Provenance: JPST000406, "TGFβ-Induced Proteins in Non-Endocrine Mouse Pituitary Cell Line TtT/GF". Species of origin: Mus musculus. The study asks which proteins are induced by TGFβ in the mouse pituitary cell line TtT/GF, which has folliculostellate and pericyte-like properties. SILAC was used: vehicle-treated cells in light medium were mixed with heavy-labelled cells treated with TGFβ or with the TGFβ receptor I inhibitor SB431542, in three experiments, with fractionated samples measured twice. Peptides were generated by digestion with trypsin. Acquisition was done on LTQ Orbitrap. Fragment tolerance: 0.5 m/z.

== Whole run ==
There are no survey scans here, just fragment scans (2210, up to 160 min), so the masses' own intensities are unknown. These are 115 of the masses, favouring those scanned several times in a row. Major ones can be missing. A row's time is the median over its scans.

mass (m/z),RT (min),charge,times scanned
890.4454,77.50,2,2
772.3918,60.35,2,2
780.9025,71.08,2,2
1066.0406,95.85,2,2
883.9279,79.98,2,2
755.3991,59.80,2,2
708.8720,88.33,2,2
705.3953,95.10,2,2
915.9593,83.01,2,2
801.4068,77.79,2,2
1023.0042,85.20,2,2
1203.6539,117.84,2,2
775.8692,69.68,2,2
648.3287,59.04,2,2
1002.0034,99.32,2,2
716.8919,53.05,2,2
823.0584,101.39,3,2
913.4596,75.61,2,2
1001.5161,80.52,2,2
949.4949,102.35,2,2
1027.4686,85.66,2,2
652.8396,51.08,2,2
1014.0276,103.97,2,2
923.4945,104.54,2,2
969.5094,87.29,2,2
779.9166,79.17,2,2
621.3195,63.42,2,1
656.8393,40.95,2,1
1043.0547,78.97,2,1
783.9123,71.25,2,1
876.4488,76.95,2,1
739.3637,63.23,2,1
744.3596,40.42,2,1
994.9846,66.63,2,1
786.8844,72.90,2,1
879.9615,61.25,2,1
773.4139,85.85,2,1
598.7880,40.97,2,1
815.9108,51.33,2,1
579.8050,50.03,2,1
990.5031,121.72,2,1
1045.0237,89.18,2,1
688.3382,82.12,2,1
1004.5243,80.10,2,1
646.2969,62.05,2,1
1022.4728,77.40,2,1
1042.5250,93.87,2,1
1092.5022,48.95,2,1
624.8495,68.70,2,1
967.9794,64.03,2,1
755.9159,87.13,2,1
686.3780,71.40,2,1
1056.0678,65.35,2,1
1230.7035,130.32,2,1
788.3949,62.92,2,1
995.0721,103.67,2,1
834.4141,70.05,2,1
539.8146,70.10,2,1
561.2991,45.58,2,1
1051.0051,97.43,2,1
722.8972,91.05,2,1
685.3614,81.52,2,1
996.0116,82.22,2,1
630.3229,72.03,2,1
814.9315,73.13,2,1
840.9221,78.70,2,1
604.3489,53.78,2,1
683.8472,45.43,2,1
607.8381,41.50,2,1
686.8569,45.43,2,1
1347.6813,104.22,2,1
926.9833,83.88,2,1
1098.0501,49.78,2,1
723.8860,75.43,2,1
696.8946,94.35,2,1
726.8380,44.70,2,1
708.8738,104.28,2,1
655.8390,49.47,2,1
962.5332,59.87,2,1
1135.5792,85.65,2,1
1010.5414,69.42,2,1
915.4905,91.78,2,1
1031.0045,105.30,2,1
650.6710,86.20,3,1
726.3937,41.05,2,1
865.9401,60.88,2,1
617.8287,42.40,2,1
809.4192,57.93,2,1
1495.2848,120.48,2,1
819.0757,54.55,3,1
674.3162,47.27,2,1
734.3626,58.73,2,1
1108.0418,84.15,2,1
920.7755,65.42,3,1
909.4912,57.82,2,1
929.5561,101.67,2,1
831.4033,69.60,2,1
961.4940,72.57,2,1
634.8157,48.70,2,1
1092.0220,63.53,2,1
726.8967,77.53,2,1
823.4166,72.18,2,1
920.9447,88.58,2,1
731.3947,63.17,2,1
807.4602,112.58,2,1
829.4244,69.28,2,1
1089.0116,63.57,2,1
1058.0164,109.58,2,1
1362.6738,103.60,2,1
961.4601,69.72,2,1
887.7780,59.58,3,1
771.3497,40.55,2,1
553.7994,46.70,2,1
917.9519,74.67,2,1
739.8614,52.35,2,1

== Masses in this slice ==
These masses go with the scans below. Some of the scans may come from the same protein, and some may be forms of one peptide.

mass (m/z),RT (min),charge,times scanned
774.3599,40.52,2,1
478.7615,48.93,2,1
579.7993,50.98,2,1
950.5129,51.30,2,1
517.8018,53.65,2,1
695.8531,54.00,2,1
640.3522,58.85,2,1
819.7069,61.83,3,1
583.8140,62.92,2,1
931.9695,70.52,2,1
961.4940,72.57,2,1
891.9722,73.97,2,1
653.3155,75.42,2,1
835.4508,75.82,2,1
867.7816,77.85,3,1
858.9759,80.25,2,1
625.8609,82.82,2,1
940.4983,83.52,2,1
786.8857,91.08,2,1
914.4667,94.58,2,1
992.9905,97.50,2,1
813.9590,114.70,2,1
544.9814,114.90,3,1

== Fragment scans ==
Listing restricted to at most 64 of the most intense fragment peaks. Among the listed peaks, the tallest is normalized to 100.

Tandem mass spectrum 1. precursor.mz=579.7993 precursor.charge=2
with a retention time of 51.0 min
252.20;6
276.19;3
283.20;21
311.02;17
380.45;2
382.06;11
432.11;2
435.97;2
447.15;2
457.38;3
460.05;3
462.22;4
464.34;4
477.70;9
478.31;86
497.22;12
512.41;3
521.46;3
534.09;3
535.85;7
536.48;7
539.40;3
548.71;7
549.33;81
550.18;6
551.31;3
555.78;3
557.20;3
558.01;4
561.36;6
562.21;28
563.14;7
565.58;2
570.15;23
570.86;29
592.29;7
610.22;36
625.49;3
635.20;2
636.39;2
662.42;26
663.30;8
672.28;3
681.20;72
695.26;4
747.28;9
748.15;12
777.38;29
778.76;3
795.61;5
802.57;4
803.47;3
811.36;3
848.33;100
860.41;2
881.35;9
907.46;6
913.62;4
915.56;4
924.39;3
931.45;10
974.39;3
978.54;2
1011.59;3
Putative peptide: FYADLAPEAR[Label:13C(6)] (near certain)
Peaks accounted for: 848.33 y8, 478.31 y4, 549.33 y5, 681.20 b6, 610.22 b5, 570.86 parent-H2O^2+, 777.38 y7, 662.42 y6, 283.20 a2, 311.02 b2, 497.22 b4, 382.06 b3, 592.29 b5-H2O, 907.46 b8, 550.18 y5 M+1, 252.20 y2, 1011.59 y9, 978.54 b9

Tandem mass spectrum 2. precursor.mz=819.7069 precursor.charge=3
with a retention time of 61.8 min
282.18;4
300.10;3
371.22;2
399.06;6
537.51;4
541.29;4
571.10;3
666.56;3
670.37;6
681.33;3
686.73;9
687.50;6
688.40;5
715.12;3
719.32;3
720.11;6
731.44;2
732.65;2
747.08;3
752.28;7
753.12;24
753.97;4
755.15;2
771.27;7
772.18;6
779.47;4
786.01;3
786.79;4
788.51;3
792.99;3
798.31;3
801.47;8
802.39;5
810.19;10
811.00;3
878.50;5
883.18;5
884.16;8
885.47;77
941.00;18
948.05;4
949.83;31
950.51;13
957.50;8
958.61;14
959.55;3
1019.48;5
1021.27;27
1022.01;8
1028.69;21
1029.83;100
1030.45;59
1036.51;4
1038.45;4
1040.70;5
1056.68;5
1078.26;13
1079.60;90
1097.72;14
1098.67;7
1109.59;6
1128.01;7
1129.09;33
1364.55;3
Putative peptide: VTVVC[Carbamidomethyl]EPEDYAGVAAEMHGSDSK[Label:13C(6)] (very likely)
Peaks accounted for: 1029.83 y19^2+, 1079.60 y20^2+, 885.47 y17^2+, 1129.09 y21^2+, 949.83 y18^2+, 753.12 y21^3+, 941.00 y18-H2O^2+, 670.37 b6-H2O, 1109.59 b21^2+, 1038.45 y10, 282.18 b3-H2O, 541.29 b5-H2O, 300.10 b3, 715.12 y14^2+

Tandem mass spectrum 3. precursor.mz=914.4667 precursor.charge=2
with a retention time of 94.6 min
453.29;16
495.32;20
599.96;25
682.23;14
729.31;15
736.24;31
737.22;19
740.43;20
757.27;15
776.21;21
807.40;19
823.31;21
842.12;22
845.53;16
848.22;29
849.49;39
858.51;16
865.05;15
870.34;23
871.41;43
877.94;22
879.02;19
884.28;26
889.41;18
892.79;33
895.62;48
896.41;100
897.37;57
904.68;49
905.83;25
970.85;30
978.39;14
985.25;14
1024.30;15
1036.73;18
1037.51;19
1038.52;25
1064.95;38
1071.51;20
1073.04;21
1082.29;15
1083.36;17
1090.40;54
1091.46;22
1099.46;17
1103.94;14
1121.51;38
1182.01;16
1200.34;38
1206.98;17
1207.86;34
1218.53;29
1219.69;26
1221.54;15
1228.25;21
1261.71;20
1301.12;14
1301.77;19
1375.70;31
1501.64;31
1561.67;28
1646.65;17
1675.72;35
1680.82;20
Putative peptide: NVISLTENVEEFWNK[Label:13C(6)] (near certain)
Peaks accounted for: 871.41 b8, 1200.34 y9, 1675.72 b14, 1375.70 b12, 1501.64 y12, 1561.67 b13, 1071.51 y8, 740.43 b7-NH3, 1301.77 y10, 1099.46 b10, 453.29 y3, 858.51 y6, 729.31 y5, 757.27 b7

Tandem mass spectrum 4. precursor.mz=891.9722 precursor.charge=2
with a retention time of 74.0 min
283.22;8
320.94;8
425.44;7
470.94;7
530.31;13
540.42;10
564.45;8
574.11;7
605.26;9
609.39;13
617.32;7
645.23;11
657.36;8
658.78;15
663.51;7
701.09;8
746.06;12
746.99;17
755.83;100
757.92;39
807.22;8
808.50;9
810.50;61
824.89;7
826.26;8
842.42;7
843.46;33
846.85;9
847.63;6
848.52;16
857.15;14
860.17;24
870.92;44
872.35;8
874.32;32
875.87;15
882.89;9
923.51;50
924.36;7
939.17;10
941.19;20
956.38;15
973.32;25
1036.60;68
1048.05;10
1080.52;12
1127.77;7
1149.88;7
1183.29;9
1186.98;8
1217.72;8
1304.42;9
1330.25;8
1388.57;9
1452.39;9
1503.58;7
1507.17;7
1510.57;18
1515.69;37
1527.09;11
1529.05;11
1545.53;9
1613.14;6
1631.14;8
Putative peptide: YINENLIINTDELGR[Label:13C(6)] (very likely)
Peaks accounted for: 1036.60 y9, 810.50 y7 or y14^2+, 923.51 y8, 973.32 b8, 860.17 b7, 956.38 b8-NH3, 1545.53 b13, 882.89 parent-H2O^2+, 617.32 b5-NH3, 842.42 b7-H2O, 924.36 y8 M+1

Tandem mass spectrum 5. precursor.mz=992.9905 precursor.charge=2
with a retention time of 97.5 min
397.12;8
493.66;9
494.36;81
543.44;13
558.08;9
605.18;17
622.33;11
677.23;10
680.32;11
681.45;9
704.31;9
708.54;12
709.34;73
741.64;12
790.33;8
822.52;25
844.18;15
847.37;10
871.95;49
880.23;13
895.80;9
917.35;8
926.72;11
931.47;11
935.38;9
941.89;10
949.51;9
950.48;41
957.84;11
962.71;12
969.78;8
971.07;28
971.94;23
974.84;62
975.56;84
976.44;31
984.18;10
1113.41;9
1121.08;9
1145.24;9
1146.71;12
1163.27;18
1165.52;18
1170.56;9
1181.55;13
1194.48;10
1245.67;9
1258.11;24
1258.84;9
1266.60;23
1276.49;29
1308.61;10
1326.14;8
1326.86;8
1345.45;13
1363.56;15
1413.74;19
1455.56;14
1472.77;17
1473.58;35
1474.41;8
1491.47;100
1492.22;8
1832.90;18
Putative peptide: SYFSSFTDDIISQPMLK[Label:13C(6)] (near certain)
Peaks accounted for: 1491.47 b13, 494.36 y4, 709.34 y6, 1473.58 b13-H2O, 1276.49 b11, 822.52 y7, 1266.60 y11, 1413.74 y12, 1832.90 b16, 1165.52 y10, 1163.27 b10, 1363.56 b12, 1345.45 b12-H2O, 622.33 y5, 984.18 parent-H2O^2+, 935.38 b8 or y8, 949.51 y16^2+, 917.35 b8-H2O, 397.12 y3, 1474.41 b13-H2O M+1

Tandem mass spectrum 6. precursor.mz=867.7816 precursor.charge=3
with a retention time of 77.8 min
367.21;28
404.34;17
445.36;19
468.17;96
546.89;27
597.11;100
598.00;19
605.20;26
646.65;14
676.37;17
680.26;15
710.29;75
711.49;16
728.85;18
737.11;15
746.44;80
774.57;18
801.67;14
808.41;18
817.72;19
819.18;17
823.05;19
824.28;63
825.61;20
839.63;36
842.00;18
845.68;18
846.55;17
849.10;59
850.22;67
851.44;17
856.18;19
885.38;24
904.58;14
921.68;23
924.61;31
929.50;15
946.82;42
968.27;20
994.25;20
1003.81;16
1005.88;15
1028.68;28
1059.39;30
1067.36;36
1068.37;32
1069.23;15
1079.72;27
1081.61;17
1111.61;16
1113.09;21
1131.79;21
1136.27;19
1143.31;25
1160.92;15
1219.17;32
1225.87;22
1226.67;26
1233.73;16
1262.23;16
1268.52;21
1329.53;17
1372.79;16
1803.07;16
Putative peptide: YPALTK[Label:13C(6)]PENQDIDWTLLEGETR[Label:13C(6)] (near certain)
Peaks accounted for: 597.11 y5, 468.17 y4, 746.44 b13^2+, 710.29 y6, 946.82 b16^2+, 1067.36 b18^2+, 839.63 b14^2+, 924.61 y8, 1028.68 y17^2+, 445.36 b4, 598.00 y5 M+1, 711.49 y6 M+1, 1160.92 b20^2+

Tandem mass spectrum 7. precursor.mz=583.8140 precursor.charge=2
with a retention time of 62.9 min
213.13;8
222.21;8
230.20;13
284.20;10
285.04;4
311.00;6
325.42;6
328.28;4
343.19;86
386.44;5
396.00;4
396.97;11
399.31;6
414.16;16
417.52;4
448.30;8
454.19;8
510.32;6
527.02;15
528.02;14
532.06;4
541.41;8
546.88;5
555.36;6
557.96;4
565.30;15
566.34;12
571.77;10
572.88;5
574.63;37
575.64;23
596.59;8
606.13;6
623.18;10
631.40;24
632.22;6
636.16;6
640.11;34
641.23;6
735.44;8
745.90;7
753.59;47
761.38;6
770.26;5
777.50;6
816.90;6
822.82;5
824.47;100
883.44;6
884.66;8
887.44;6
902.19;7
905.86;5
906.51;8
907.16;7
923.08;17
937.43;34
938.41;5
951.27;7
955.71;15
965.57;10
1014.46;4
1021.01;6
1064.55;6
Putative peptide: NDIAINELMK[Label:13C(6)] (near certain)
Peaks accounted for: 824.47 y7, 343.19 b3, 753.59 y6, 574.63 parent-H2O^2+, 640.11 y5, 937.43 y8, 414.16 b4, 527.02 y9^2+ or b5, 230.20 b2, 396.97 b4-NH3 or y3, 623.18 b6-H2O or y5-NH3, 284.20 y2, 735.44 y6-H2O, 213.13 b2-NH3, 510.32 b5-NH3, 883.44 b8, 938.41 y8 M+1, 770.26 b7, 1014.46 b9

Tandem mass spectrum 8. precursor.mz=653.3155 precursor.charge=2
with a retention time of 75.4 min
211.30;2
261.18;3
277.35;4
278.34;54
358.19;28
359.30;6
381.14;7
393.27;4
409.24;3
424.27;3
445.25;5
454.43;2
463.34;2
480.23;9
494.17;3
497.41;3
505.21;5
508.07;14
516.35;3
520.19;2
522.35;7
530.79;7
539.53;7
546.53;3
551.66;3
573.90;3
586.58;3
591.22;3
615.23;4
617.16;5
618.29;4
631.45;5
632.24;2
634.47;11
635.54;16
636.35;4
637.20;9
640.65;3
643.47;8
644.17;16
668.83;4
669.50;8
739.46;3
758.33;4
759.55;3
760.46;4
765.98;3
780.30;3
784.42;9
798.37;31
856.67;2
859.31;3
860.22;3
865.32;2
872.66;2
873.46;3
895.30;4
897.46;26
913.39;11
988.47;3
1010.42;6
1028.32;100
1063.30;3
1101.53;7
Putative peptide: GFGFVEFEDPR[Label:13C(6)] (near certain)
Peaks accounted for: 1028.32 b9, 278.34 y2, 798.37 y6, 897.46 y7, 644.17 parent-H2O^2+, 508.07 b5, 913.39 b8, 637.20 b6, 784.42 b7, 480.23 a5, 669.50 y5, 522.35 y4, 381.14 a4, 1101.53 y9, 1010.42 b9-H2O, 505.21 y4-NH3, 895.30 b8-H2O, 393.27 y3, 780.30 y6-H2O, 409.24 b4, 261.18 y2-NH3

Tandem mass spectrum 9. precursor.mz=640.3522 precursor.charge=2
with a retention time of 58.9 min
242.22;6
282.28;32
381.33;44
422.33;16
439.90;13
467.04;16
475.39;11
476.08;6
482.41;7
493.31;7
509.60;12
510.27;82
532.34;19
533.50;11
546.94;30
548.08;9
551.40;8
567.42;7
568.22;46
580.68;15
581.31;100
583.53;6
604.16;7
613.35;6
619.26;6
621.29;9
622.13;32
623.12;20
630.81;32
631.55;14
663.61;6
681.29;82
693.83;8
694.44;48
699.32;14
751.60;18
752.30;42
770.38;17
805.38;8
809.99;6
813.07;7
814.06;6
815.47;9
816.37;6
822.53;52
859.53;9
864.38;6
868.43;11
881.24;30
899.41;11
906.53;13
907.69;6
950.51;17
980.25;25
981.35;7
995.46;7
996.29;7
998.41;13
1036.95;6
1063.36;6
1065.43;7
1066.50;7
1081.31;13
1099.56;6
Putative peptide: ESLQQLAEVTR[Label:13C(6)] (near certain)
Peaks accounted for: 581.31 y5, 681.29 b6-H2O, 510.27 y4, 822.53 y7, 694.44 y6, 568.22 b5-H2O, 381.33 y3, 752.30 b7-H2O, 282.28 y2, 532.34 y9^2+, 770.38 b7, 950.51 y8, 699.32 b6, 631.55 parent-H2O^2+, 998.41 b9, 899.41 b8, 805.38 y7-NH3, 493.31 y4-NH3, 1099.56 b10

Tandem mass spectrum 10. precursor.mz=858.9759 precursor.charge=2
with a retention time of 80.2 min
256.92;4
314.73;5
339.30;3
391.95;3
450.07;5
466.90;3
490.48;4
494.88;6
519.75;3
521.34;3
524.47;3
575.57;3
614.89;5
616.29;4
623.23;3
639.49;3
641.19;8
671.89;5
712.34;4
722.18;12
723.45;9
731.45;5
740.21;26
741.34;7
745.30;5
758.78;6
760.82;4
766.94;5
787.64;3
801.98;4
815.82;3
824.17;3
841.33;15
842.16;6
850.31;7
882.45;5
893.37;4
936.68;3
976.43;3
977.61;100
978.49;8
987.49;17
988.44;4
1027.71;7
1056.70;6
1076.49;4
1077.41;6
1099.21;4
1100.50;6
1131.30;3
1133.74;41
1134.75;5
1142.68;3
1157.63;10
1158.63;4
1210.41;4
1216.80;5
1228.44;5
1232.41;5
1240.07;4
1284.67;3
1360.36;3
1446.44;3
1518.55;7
Putative peptide: EVAGQVGVPLQDLMVR[Label:13C(6)] (near certain)
Peaks accounted for: 977.61 y8, 1133.74 y10, 740.21 b8, 722.18 b8-H2O, 723.45 b8-NH3, 641.19 b7, 978.49 y8 M+1, 1518.55 b15-H2O, 741.34 b8 M+1, 1134.75 y10 M+1, 1076.49 y9, 623.23 b7-H2O

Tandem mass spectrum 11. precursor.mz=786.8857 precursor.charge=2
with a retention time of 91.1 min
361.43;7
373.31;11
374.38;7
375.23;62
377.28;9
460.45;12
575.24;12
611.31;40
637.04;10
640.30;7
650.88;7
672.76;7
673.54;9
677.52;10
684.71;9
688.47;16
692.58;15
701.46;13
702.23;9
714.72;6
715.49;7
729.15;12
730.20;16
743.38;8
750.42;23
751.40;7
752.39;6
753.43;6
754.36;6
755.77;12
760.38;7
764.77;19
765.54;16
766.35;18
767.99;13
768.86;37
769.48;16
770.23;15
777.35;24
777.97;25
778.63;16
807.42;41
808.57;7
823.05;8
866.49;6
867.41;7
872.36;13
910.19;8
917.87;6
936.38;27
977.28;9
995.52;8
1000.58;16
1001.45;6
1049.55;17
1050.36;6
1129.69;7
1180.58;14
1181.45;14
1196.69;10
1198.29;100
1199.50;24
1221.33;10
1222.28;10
Putative peptide: NDFFLEGPFMPPR[Label:13C(6)] (near certain)
Peaks accounted for: 375.23 y3, 807.42 y7, 936.38 y8, 777.97 parent-H2O^2+, 750.42 y6, 766.35 b6, 1049.55 y9, 1180.58 b10-H2O, 1196.69 y10, 377.28 b3, 751.40 y6 M+1, 808.57 y7 M+1

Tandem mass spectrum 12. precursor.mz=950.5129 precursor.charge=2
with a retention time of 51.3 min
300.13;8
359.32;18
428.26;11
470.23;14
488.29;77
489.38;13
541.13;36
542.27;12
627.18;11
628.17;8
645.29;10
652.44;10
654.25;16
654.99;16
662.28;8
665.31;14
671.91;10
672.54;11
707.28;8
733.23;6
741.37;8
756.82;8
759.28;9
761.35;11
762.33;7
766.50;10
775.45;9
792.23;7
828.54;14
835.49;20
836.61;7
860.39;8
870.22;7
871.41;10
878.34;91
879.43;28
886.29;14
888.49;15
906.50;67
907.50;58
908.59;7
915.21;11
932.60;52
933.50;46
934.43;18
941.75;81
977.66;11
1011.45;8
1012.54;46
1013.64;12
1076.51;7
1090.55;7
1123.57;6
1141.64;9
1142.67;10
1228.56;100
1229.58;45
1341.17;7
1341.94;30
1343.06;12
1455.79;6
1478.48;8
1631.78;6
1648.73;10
Putative peptide: EGMQLISEK[Label:13C(6)]PETEAVVK[Label:13C(6)] (near certain)
Peaks accounted for: 1228.56 y11, 878.34 y8, 941.75 parent-H2O^2+, 1012.54 y9, 1229.58 y11 M+1, 541.13 b5-H2O, 1341.94 y12, 879.43 y8 M+1, 654.25 b6-H2O, 888.49 b8, 886.29 y16^2+, 1343.06 y12 M+1, 1013.64 y9 M+1, 428.26 b4-H2O, 871.41 b8-NH3, 1648.73 b15, 652.44 y6, 775.45 b14^2+, 1141.64 y10, 759.28 b7, 860.39 y8-H2O or a8, 300.13 b3-H2O, 741.37 b7-H2O, 1478.48 b13, 662.28 y12-H2O^2+, 792.23 y14^2+, 870.22 b8-H2O, 1631.78 b15-NH3, 1123.57 y10-H2O

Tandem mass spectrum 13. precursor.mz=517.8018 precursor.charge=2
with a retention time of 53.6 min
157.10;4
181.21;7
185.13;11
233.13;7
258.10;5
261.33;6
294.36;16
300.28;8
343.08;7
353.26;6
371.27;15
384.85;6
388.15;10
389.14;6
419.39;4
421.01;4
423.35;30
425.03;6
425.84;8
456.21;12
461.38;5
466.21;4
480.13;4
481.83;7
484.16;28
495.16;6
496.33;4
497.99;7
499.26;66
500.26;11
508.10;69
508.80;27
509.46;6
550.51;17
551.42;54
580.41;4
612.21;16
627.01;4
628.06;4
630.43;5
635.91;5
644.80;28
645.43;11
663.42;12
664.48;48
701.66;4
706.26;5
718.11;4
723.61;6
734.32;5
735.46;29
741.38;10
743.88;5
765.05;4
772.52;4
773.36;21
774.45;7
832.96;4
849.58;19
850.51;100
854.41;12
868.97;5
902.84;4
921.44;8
Putative peptide: LADALQELR[Label:13C(6)] (near certain)
Peaks accounted for: 850.51 y7, 551.42 y4, 664.48 y5, 423.35 y3, 735.46 y6, 484.16 b5, 508.80 parent-H2O^2+, 612.21 b6, 294.36 y2, 371.27 b4, 854.41 b8, 185.13 b2, 741.38 b7, 300.28 b3, 921.44 y8, 181.21 y1, 353.26 b4-H2O, 466.21 b5-H2O, 157.10 a2

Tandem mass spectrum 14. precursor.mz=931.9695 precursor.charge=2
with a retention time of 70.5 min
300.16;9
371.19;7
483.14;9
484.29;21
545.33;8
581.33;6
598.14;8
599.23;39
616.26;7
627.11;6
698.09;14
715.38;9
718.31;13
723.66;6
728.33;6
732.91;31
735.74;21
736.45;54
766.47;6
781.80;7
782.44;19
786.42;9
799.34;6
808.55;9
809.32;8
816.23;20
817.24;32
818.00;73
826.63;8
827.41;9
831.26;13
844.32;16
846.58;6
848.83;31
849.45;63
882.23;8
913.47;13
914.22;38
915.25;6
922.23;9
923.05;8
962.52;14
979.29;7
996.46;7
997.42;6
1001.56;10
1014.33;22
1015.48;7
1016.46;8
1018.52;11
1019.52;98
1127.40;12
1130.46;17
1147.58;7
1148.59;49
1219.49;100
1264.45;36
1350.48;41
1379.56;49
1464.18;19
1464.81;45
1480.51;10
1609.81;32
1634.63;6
Putative peptide: VEAVNMAEGIIHDTETK[Label:13C(6)] (near certain)
Peaks accounted for: 1219.49 y11, 1019.52 y9, 818.00 y15^2+, 849.45 y7, 736.45 y6, 1379.56 b13, 1148.59 y10, 1464.81 y13, 1350.48 y12, 599.23 y5, 1264.45 b12, 1609.81 b15, 732.91 y13^2+, 1014.33 b10, 484.29 y4, 782.44 y14^2+, 1130.46 y10-H2O, 844.32 b8, 962.52 y8, 718.31 y6-H2O, 831.26 y7-H2O, 1127.40 b11, 1480.51 b14, 1001.56 y9-H2O, 715.38 b7, 827.41 b8-NH3, 300.16 b3, 1015.48 b10 M+1, 616.26 a6, 996.46 b10-H2O, 371.19 a4, 581.33 y5-H2O, 627.11 b6-NH3, 1634.63 y15

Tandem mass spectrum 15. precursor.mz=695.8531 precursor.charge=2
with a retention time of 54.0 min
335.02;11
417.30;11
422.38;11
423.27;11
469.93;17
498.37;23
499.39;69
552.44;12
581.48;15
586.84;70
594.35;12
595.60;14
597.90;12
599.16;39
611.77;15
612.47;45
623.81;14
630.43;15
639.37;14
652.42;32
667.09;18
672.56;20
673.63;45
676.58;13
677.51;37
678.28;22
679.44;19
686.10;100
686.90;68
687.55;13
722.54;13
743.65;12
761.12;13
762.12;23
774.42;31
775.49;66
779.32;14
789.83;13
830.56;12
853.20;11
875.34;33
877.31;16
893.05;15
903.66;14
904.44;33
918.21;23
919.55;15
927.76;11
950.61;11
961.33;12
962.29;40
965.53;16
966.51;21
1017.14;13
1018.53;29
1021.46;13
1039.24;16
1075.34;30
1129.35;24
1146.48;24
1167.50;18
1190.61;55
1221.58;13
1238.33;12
Putative peptide: LSDGNEYLFQAK[Label:13C(6)] (near certain)
Peaks accounted for: 499.39 y4, 775.49 y6, 1190.61 y10, 612.47 y5, 904.44 y7, 1075.34 y9, 1018.53 y8, 1167.50 b10, 639.37 y11^2+, 779.32 b7, 1021.46 b9-H2O, 1221.58 b11-NH3, 594.35 y5-H2O

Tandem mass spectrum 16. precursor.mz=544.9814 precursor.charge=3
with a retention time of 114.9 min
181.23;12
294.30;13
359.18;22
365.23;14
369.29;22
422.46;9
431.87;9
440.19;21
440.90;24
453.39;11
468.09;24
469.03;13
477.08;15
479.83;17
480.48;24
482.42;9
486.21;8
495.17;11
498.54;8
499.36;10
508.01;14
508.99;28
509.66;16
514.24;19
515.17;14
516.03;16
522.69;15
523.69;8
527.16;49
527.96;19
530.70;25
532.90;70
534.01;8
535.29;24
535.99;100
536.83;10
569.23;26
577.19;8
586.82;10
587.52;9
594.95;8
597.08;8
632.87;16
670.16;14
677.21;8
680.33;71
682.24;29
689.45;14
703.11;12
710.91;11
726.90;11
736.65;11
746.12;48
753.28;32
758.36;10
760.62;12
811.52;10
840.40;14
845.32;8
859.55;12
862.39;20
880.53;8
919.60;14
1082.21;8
Putative peptide: AALLAELASLEADALR[Label:13C(6)] (near certain)
Peaks accounted for: 680.33 y6, 532.90 y10^2+, 746.12 y14^2+, 753.28 b8, 682.24 b7, 569.23 b6, 440.90 y8^2+, 369.29 b4, 440.19 b5, 632.87 y12^2+, 365.23 y3, 840.40 b9, 689.45 y13^2+, 294.30 y2, 181.23 y1, 726.90 b15^2+, 577.19 b12^2+, 880.53 y8

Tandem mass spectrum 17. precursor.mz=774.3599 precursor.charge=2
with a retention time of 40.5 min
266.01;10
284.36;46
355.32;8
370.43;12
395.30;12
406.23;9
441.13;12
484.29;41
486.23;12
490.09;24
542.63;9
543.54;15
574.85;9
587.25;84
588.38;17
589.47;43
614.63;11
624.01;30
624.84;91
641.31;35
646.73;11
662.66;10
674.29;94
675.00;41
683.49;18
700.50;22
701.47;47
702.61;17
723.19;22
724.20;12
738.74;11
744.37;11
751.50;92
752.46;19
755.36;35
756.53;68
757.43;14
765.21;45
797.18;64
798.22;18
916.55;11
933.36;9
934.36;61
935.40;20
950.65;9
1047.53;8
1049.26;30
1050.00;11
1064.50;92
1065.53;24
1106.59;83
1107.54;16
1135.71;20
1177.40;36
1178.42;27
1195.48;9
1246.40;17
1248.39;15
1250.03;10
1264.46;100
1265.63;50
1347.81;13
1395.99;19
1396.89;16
Putative peptide: AEVAAGDHPTDAEMK[Label:13C(6)] (near certain)
Peaks accounted for: 1264.46 b13, 674.29 y13^2+, 1064.50 b11, 751.50 b8, 624.84 y12^2+, 1106.59 y10, 797.18 y7, 934.36 y8, 1265.63 b13 M+1, 284.36 y2, 765.21 parent-H2O^2+, 589.47 y11^2+, 484.29 y4, 1177.40 y11, 1049.26 y9, 1178.42 y11 M+1, 1065.53 b11 M+1, 700.50 y6, 935.40 y8 M+1, 752.46 b8 M+1, 798.22 y7 M+1, 1246.40 b13-H2O, 1107.54 y10 M+1, 1248.39 y12, 1347.81 y13, 738.74 y14^2+, 266.01 y2-H2O

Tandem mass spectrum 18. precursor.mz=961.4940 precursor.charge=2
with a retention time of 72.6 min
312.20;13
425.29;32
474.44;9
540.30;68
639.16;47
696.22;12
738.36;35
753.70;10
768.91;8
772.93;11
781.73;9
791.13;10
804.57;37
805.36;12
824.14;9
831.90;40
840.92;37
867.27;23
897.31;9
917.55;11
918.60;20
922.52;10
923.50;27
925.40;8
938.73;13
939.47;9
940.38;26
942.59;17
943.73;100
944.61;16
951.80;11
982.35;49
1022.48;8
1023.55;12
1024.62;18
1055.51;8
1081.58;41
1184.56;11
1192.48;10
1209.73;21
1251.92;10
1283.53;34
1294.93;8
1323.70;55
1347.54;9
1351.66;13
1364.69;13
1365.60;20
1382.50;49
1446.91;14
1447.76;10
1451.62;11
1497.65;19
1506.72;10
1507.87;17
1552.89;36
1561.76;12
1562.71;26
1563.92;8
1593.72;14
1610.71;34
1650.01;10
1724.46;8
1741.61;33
Putative peptide: LQQTQNQVDEVVDIMR[Label:13C(6)] (near certain)
Peaks accounted for: 540.30 y4, 1323.70 y11, 982.35 y8, 1382.50 b12, 639.16 y5, 1081.58 y9, 840.92 y14^2+, 1552.89 y13, 738.36 y6, 1283.53 b11, 1610.71 b14, 1741.61 b15, 425.29 y3, 923.50 b8-NH3, 940.38 b8, 867.27 y7, 1209.73 y10, 1365.60 b12-NH3, 1497.65 b13, 1593.72 b14-NH3, 312.20 y2, 1364.69 b12-H2O, 696.22 b6-NH3, 1184.56 b10, 1451.62 y12, 922.52 b8-H2O, 1192.48 y10-NH3, 824.14 b7-NH3, 1055.51 b9

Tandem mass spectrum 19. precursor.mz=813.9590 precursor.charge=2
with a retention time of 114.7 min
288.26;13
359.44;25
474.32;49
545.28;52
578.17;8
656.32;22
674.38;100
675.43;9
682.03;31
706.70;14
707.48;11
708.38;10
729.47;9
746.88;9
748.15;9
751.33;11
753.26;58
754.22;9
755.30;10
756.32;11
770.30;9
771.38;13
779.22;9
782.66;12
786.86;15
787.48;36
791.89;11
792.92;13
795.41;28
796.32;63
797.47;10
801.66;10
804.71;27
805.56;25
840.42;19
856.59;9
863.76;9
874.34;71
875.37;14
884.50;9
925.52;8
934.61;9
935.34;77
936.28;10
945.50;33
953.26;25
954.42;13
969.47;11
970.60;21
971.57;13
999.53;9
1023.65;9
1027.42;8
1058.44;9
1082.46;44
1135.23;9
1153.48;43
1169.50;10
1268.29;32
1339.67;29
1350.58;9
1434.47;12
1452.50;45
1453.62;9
Compared with scan 16, the neutral mass is about 6.02 Da lighter. Recurring here: that scan's b8 and b9. Shifted by that mass: that scan's y2 to 288.26, y6 to 674.38, y8 to 874.34.
Putative peptide: AALLAELASLEADALR (near certain)
Peaks accounted for: 674.38 y6, 874.34 y8, 753.26 b8, 545.28 y5, 474.32 y4, 1452.50 b15, 1082.46 b11, 1153.48 b12, 787.48 y7, 945.50 y9, 1339.67 b14, 804.71 parent-H2O^2+, 656.32 y6-H2O, 840.42 b9, 875.37 y8 M+1, 288.26 y2, 1169.50 y11-H2O, 675.43 y6 M+1, 1453.62 b15 M+1, 754.22 b8 M+1, 1058.44 y10, 770.30 y7-NH3

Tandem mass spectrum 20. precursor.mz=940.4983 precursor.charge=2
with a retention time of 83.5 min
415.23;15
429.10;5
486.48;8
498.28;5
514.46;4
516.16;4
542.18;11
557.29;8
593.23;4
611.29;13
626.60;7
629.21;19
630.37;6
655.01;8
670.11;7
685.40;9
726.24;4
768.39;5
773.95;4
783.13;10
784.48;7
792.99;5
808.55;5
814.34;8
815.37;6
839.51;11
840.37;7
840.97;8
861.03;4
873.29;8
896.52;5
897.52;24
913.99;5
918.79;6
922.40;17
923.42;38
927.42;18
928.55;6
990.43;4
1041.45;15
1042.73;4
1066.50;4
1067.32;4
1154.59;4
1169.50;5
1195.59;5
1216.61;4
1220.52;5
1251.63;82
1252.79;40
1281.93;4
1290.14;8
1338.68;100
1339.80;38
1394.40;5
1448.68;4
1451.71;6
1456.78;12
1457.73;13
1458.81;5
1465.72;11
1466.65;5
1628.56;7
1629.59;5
Putative peptide: GEELLSPLNLEQAAYAR[Label:13C(6)] (near certain)
Peaks accounted for: 1338.68 y12, 1251.63 y11, 1252.79 y11 M+1, 1339.80 y12 M+1, 629.21 b6, 927.42 y8, 415.23 y3, 1041.45 y9, 611.29 b6-H2O, 1465.72 b14, 542.18 b5, 839.51 b8, 783.13 y14^2+, 685.40 y6, 814.34 y7, 557.29 y5, 840.37 b8 M+1, 1451.71 y13, 928.55 y8 M+1, 630.37 b6 M+1, 1466.65 b14 M+1, 429.10 b4, 1195.59 b11, 1448.68 b14-NH3, 726.24 b7, 1066.50 b10, 1154.59 y10

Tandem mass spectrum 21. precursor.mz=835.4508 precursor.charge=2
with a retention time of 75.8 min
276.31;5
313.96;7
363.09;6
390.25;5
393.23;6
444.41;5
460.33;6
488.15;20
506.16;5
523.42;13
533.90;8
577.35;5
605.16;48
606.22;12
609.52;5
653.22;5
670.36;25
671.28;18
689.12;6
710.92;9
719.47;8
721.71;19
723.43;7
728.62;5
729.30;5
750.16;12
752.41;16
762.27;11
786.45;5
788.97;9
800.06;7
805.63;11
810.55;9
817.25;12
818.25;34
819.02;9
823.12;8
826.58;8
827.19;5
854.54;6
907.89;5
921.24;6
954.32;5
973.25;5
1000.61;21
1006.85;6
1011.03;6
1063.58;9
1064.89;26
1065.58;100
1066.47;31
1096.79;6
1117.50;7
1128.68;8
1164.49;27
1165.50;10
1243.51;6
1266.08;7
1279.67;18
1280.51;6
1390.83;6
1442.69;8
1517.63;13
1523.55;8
Putative peptide: GVAYDVPNAIFLEQK[Label:13C(6)] (near certain)
Peaks accounted for: 1065.58 y9, 605.16 b6, 1066.47 y9 M+1, 1164.49 y10, 670.36 y5, 1000.61 b10, 488.15 b5-H2O, 721.71 y12^2+, 1279.67 y11, 523.42 y4, 1517.63 b14, 606.22 b6 M+1, 1165.50 y10 M+1, 826.58 parent-H2O^2+, 1442.69 y12, 1243.51 b12-NH3, 1280.51 y11 M+1, 854.54 y7, 363.09 a4, 393.23 y3-NH3, 577.35 a6, 506.16 b5, 653.22 y5-NH3

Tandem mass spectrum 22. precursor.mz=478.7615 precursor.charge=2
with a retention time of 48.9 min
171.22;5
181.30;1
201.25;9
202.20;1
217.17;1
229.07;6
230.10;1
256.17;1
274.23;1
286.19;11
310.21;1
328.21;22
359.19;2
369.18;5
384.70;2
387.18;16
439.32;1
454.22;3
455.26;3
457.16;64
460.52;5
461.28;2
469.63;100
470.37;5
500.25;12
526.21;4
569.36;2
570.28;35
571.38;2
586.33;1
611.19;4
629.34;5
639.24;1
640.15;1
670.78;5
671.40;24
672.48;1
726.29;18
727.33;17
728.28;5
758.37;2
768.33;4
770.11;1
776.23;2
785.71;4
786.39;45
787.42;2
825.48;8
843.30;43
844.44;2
Putative peptide: IGDTIEFR[Label:13C(6)] (near certain)
Peaks accounted for: 469.63 parent-H2O^2+, 457.16 y3, 786.39 y6, 843.30 y7, 570.28 y4, 671.40 y5, 328.21 y2, 387.18 b4, 500.25 b5, 286.19 b3, 825.48 y7-H2O, 171.22 b2, 369.18 b4-H2O, 629.34 b6, 611.19 b6-H2O, 768.33 y6-H2O, 384.70 y6-H2O^2+, 844.44 y7 M+1, 571.38 y4 M+1, 787.42 y6 M+1, 672.48 y5 M+1

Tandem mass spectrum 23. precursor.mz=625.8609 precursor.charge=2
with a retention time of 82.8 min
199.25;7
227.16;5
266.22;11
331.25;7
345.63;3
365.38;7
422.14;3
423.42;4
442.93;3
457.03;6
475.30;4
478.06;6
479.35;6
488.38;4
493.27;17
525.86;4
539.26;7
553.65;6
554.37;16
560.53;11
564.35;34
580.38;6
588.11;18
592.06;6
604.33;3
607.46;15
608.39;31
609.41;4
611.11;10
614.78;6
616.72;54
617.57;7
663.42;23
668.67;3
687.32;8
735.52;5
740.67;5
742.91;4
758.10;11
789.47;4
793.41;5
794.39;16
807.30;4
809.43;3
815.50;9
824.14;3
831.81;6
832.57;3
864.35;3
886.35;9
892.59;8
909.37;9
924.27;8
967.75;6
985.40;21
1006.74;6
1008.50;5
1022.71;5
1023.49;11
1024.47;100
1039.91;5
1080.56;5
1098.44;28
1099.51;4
Putative peptide: LIDDMVAQVLK[Label:13C(6)] (near certain)
Peaks accounted for: 1024.47 y9, 616.72 parent-H2O^2+, 564.35 y5, 1098.44 b10, 663.42 y6, 985.40 b9, 588.11 b5, 493.27 y4, 794.39 y7, 758.10 b7, 266.22 y2, 909.37 y8, 886.35 b8, 687.32 b6, 365.38 y3, 457.03 b4, 227.16 b2, 1080.56 b10-H2O, 1099.51 b10 M+1, 475.30 y4-H2O

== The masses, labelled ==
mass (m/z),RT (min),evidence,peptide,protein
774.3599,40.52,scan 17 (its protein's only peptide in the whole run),AEVAAGDHPTDAEMK[Label:13C(6)],Fkbp4 (rests on one peptide)
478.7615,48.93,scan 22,IGDTIEFR[Label:13C(6)],Cyb5r3
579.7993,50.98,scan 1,FYADLAPEAR[Label:13C(6)],Uap1l1
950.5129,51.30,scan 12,EGMQLISEK[Label:13C(6)]PETEAVVK[Label:13C(6)],Sptbn1
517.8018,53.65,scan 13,LADALQELR[Label:13C(6)],Lmna
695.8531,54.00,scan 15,LSDGNEYLFQAK[Label:13C(6)],Sptbn1
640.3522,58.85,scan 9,ESLQQLAEVTR[Label:13C(6)],Prkcsh
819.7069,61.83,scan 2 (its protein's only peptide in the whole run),VTVVC[Carbamidomethyl]EPEDYAGVAAEMHGSDSK[Label:13C(6)],Atic (rests on one peptide)
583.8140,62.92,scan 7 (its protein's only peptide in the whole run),NDIAINELMK[Label:13C(6)],Psmd7 (rests on one peptide)
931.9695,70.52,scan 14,VEAVNMAEGIIHDTETK[Label:13C(6)],Hspa9
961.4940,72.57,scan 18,LQQTQNQVDEVVDIMR[Label:13C(6)],Vamp3
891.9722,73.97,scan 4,YINENLIINTDELGR[Label:13C(6)],Tcp1
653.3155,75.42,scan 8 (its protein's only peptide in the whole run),GFGFVEFEDPR[Label:13C(6)],Srsf5 (rests on one peptide)
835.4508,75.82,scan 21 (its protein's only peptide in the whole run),GVAYDVPNAIFLEQK[Label:13C(6)],Cyp51a1 (rests on one peptide)
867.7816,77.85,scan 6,YPALTK[Label:13C(6)]PENQDIDWTLLEGETR[Label:13C(6)],Pls3
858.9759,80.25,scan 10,EVAGQVGVPLQDLMVR[Label:13C(6)],Dnpep
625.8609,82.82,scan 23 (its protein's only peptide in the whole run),LIDDMVAQVLK[Label:13C(6)],Idh2 (rests on one peptide)
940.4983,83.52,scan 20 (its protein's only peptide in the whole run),GEELLSPLNLEQAAYAR[Label:13C(6)],Myo1c (rests on one peptide)
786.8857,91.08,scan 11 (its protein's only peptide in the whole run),NDFFLEGPFMPPR[Label:13C(6)],Eif4g2 (rests on one peptide)
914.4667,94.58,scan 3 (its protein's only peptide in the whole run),NVISLTENVEEFWNK[Label:13C(6)],Itgb4 (rests on one peptide)
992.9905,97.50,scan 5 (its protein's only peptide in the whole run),SYFSSFTDDIISQPMLK[Label:13C(6)],Tomm70 (rests on one peptide)
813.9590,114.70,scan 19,AALLAELASLEADALR,Uap1l1
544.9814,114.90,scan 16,AALLAELASLEADALR[Label:13C(6)],Uap1l1

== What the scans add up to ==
- Scans 1, 16 and 19: 2 peptides of UDP-N-acetylhexosamine pyrophosphorylase-like protein 1 (Uap1l1, Q3TW96). These scans cover residues 22-47 of its 507 residues.
- Scans 12 and 15: 2 peptides of Spectrin beta chain, non-erythrocytic 1 (Sptbn1, Q62261). These scans cover residues 1336-1352 and 2278-2289 of its 2363 residues.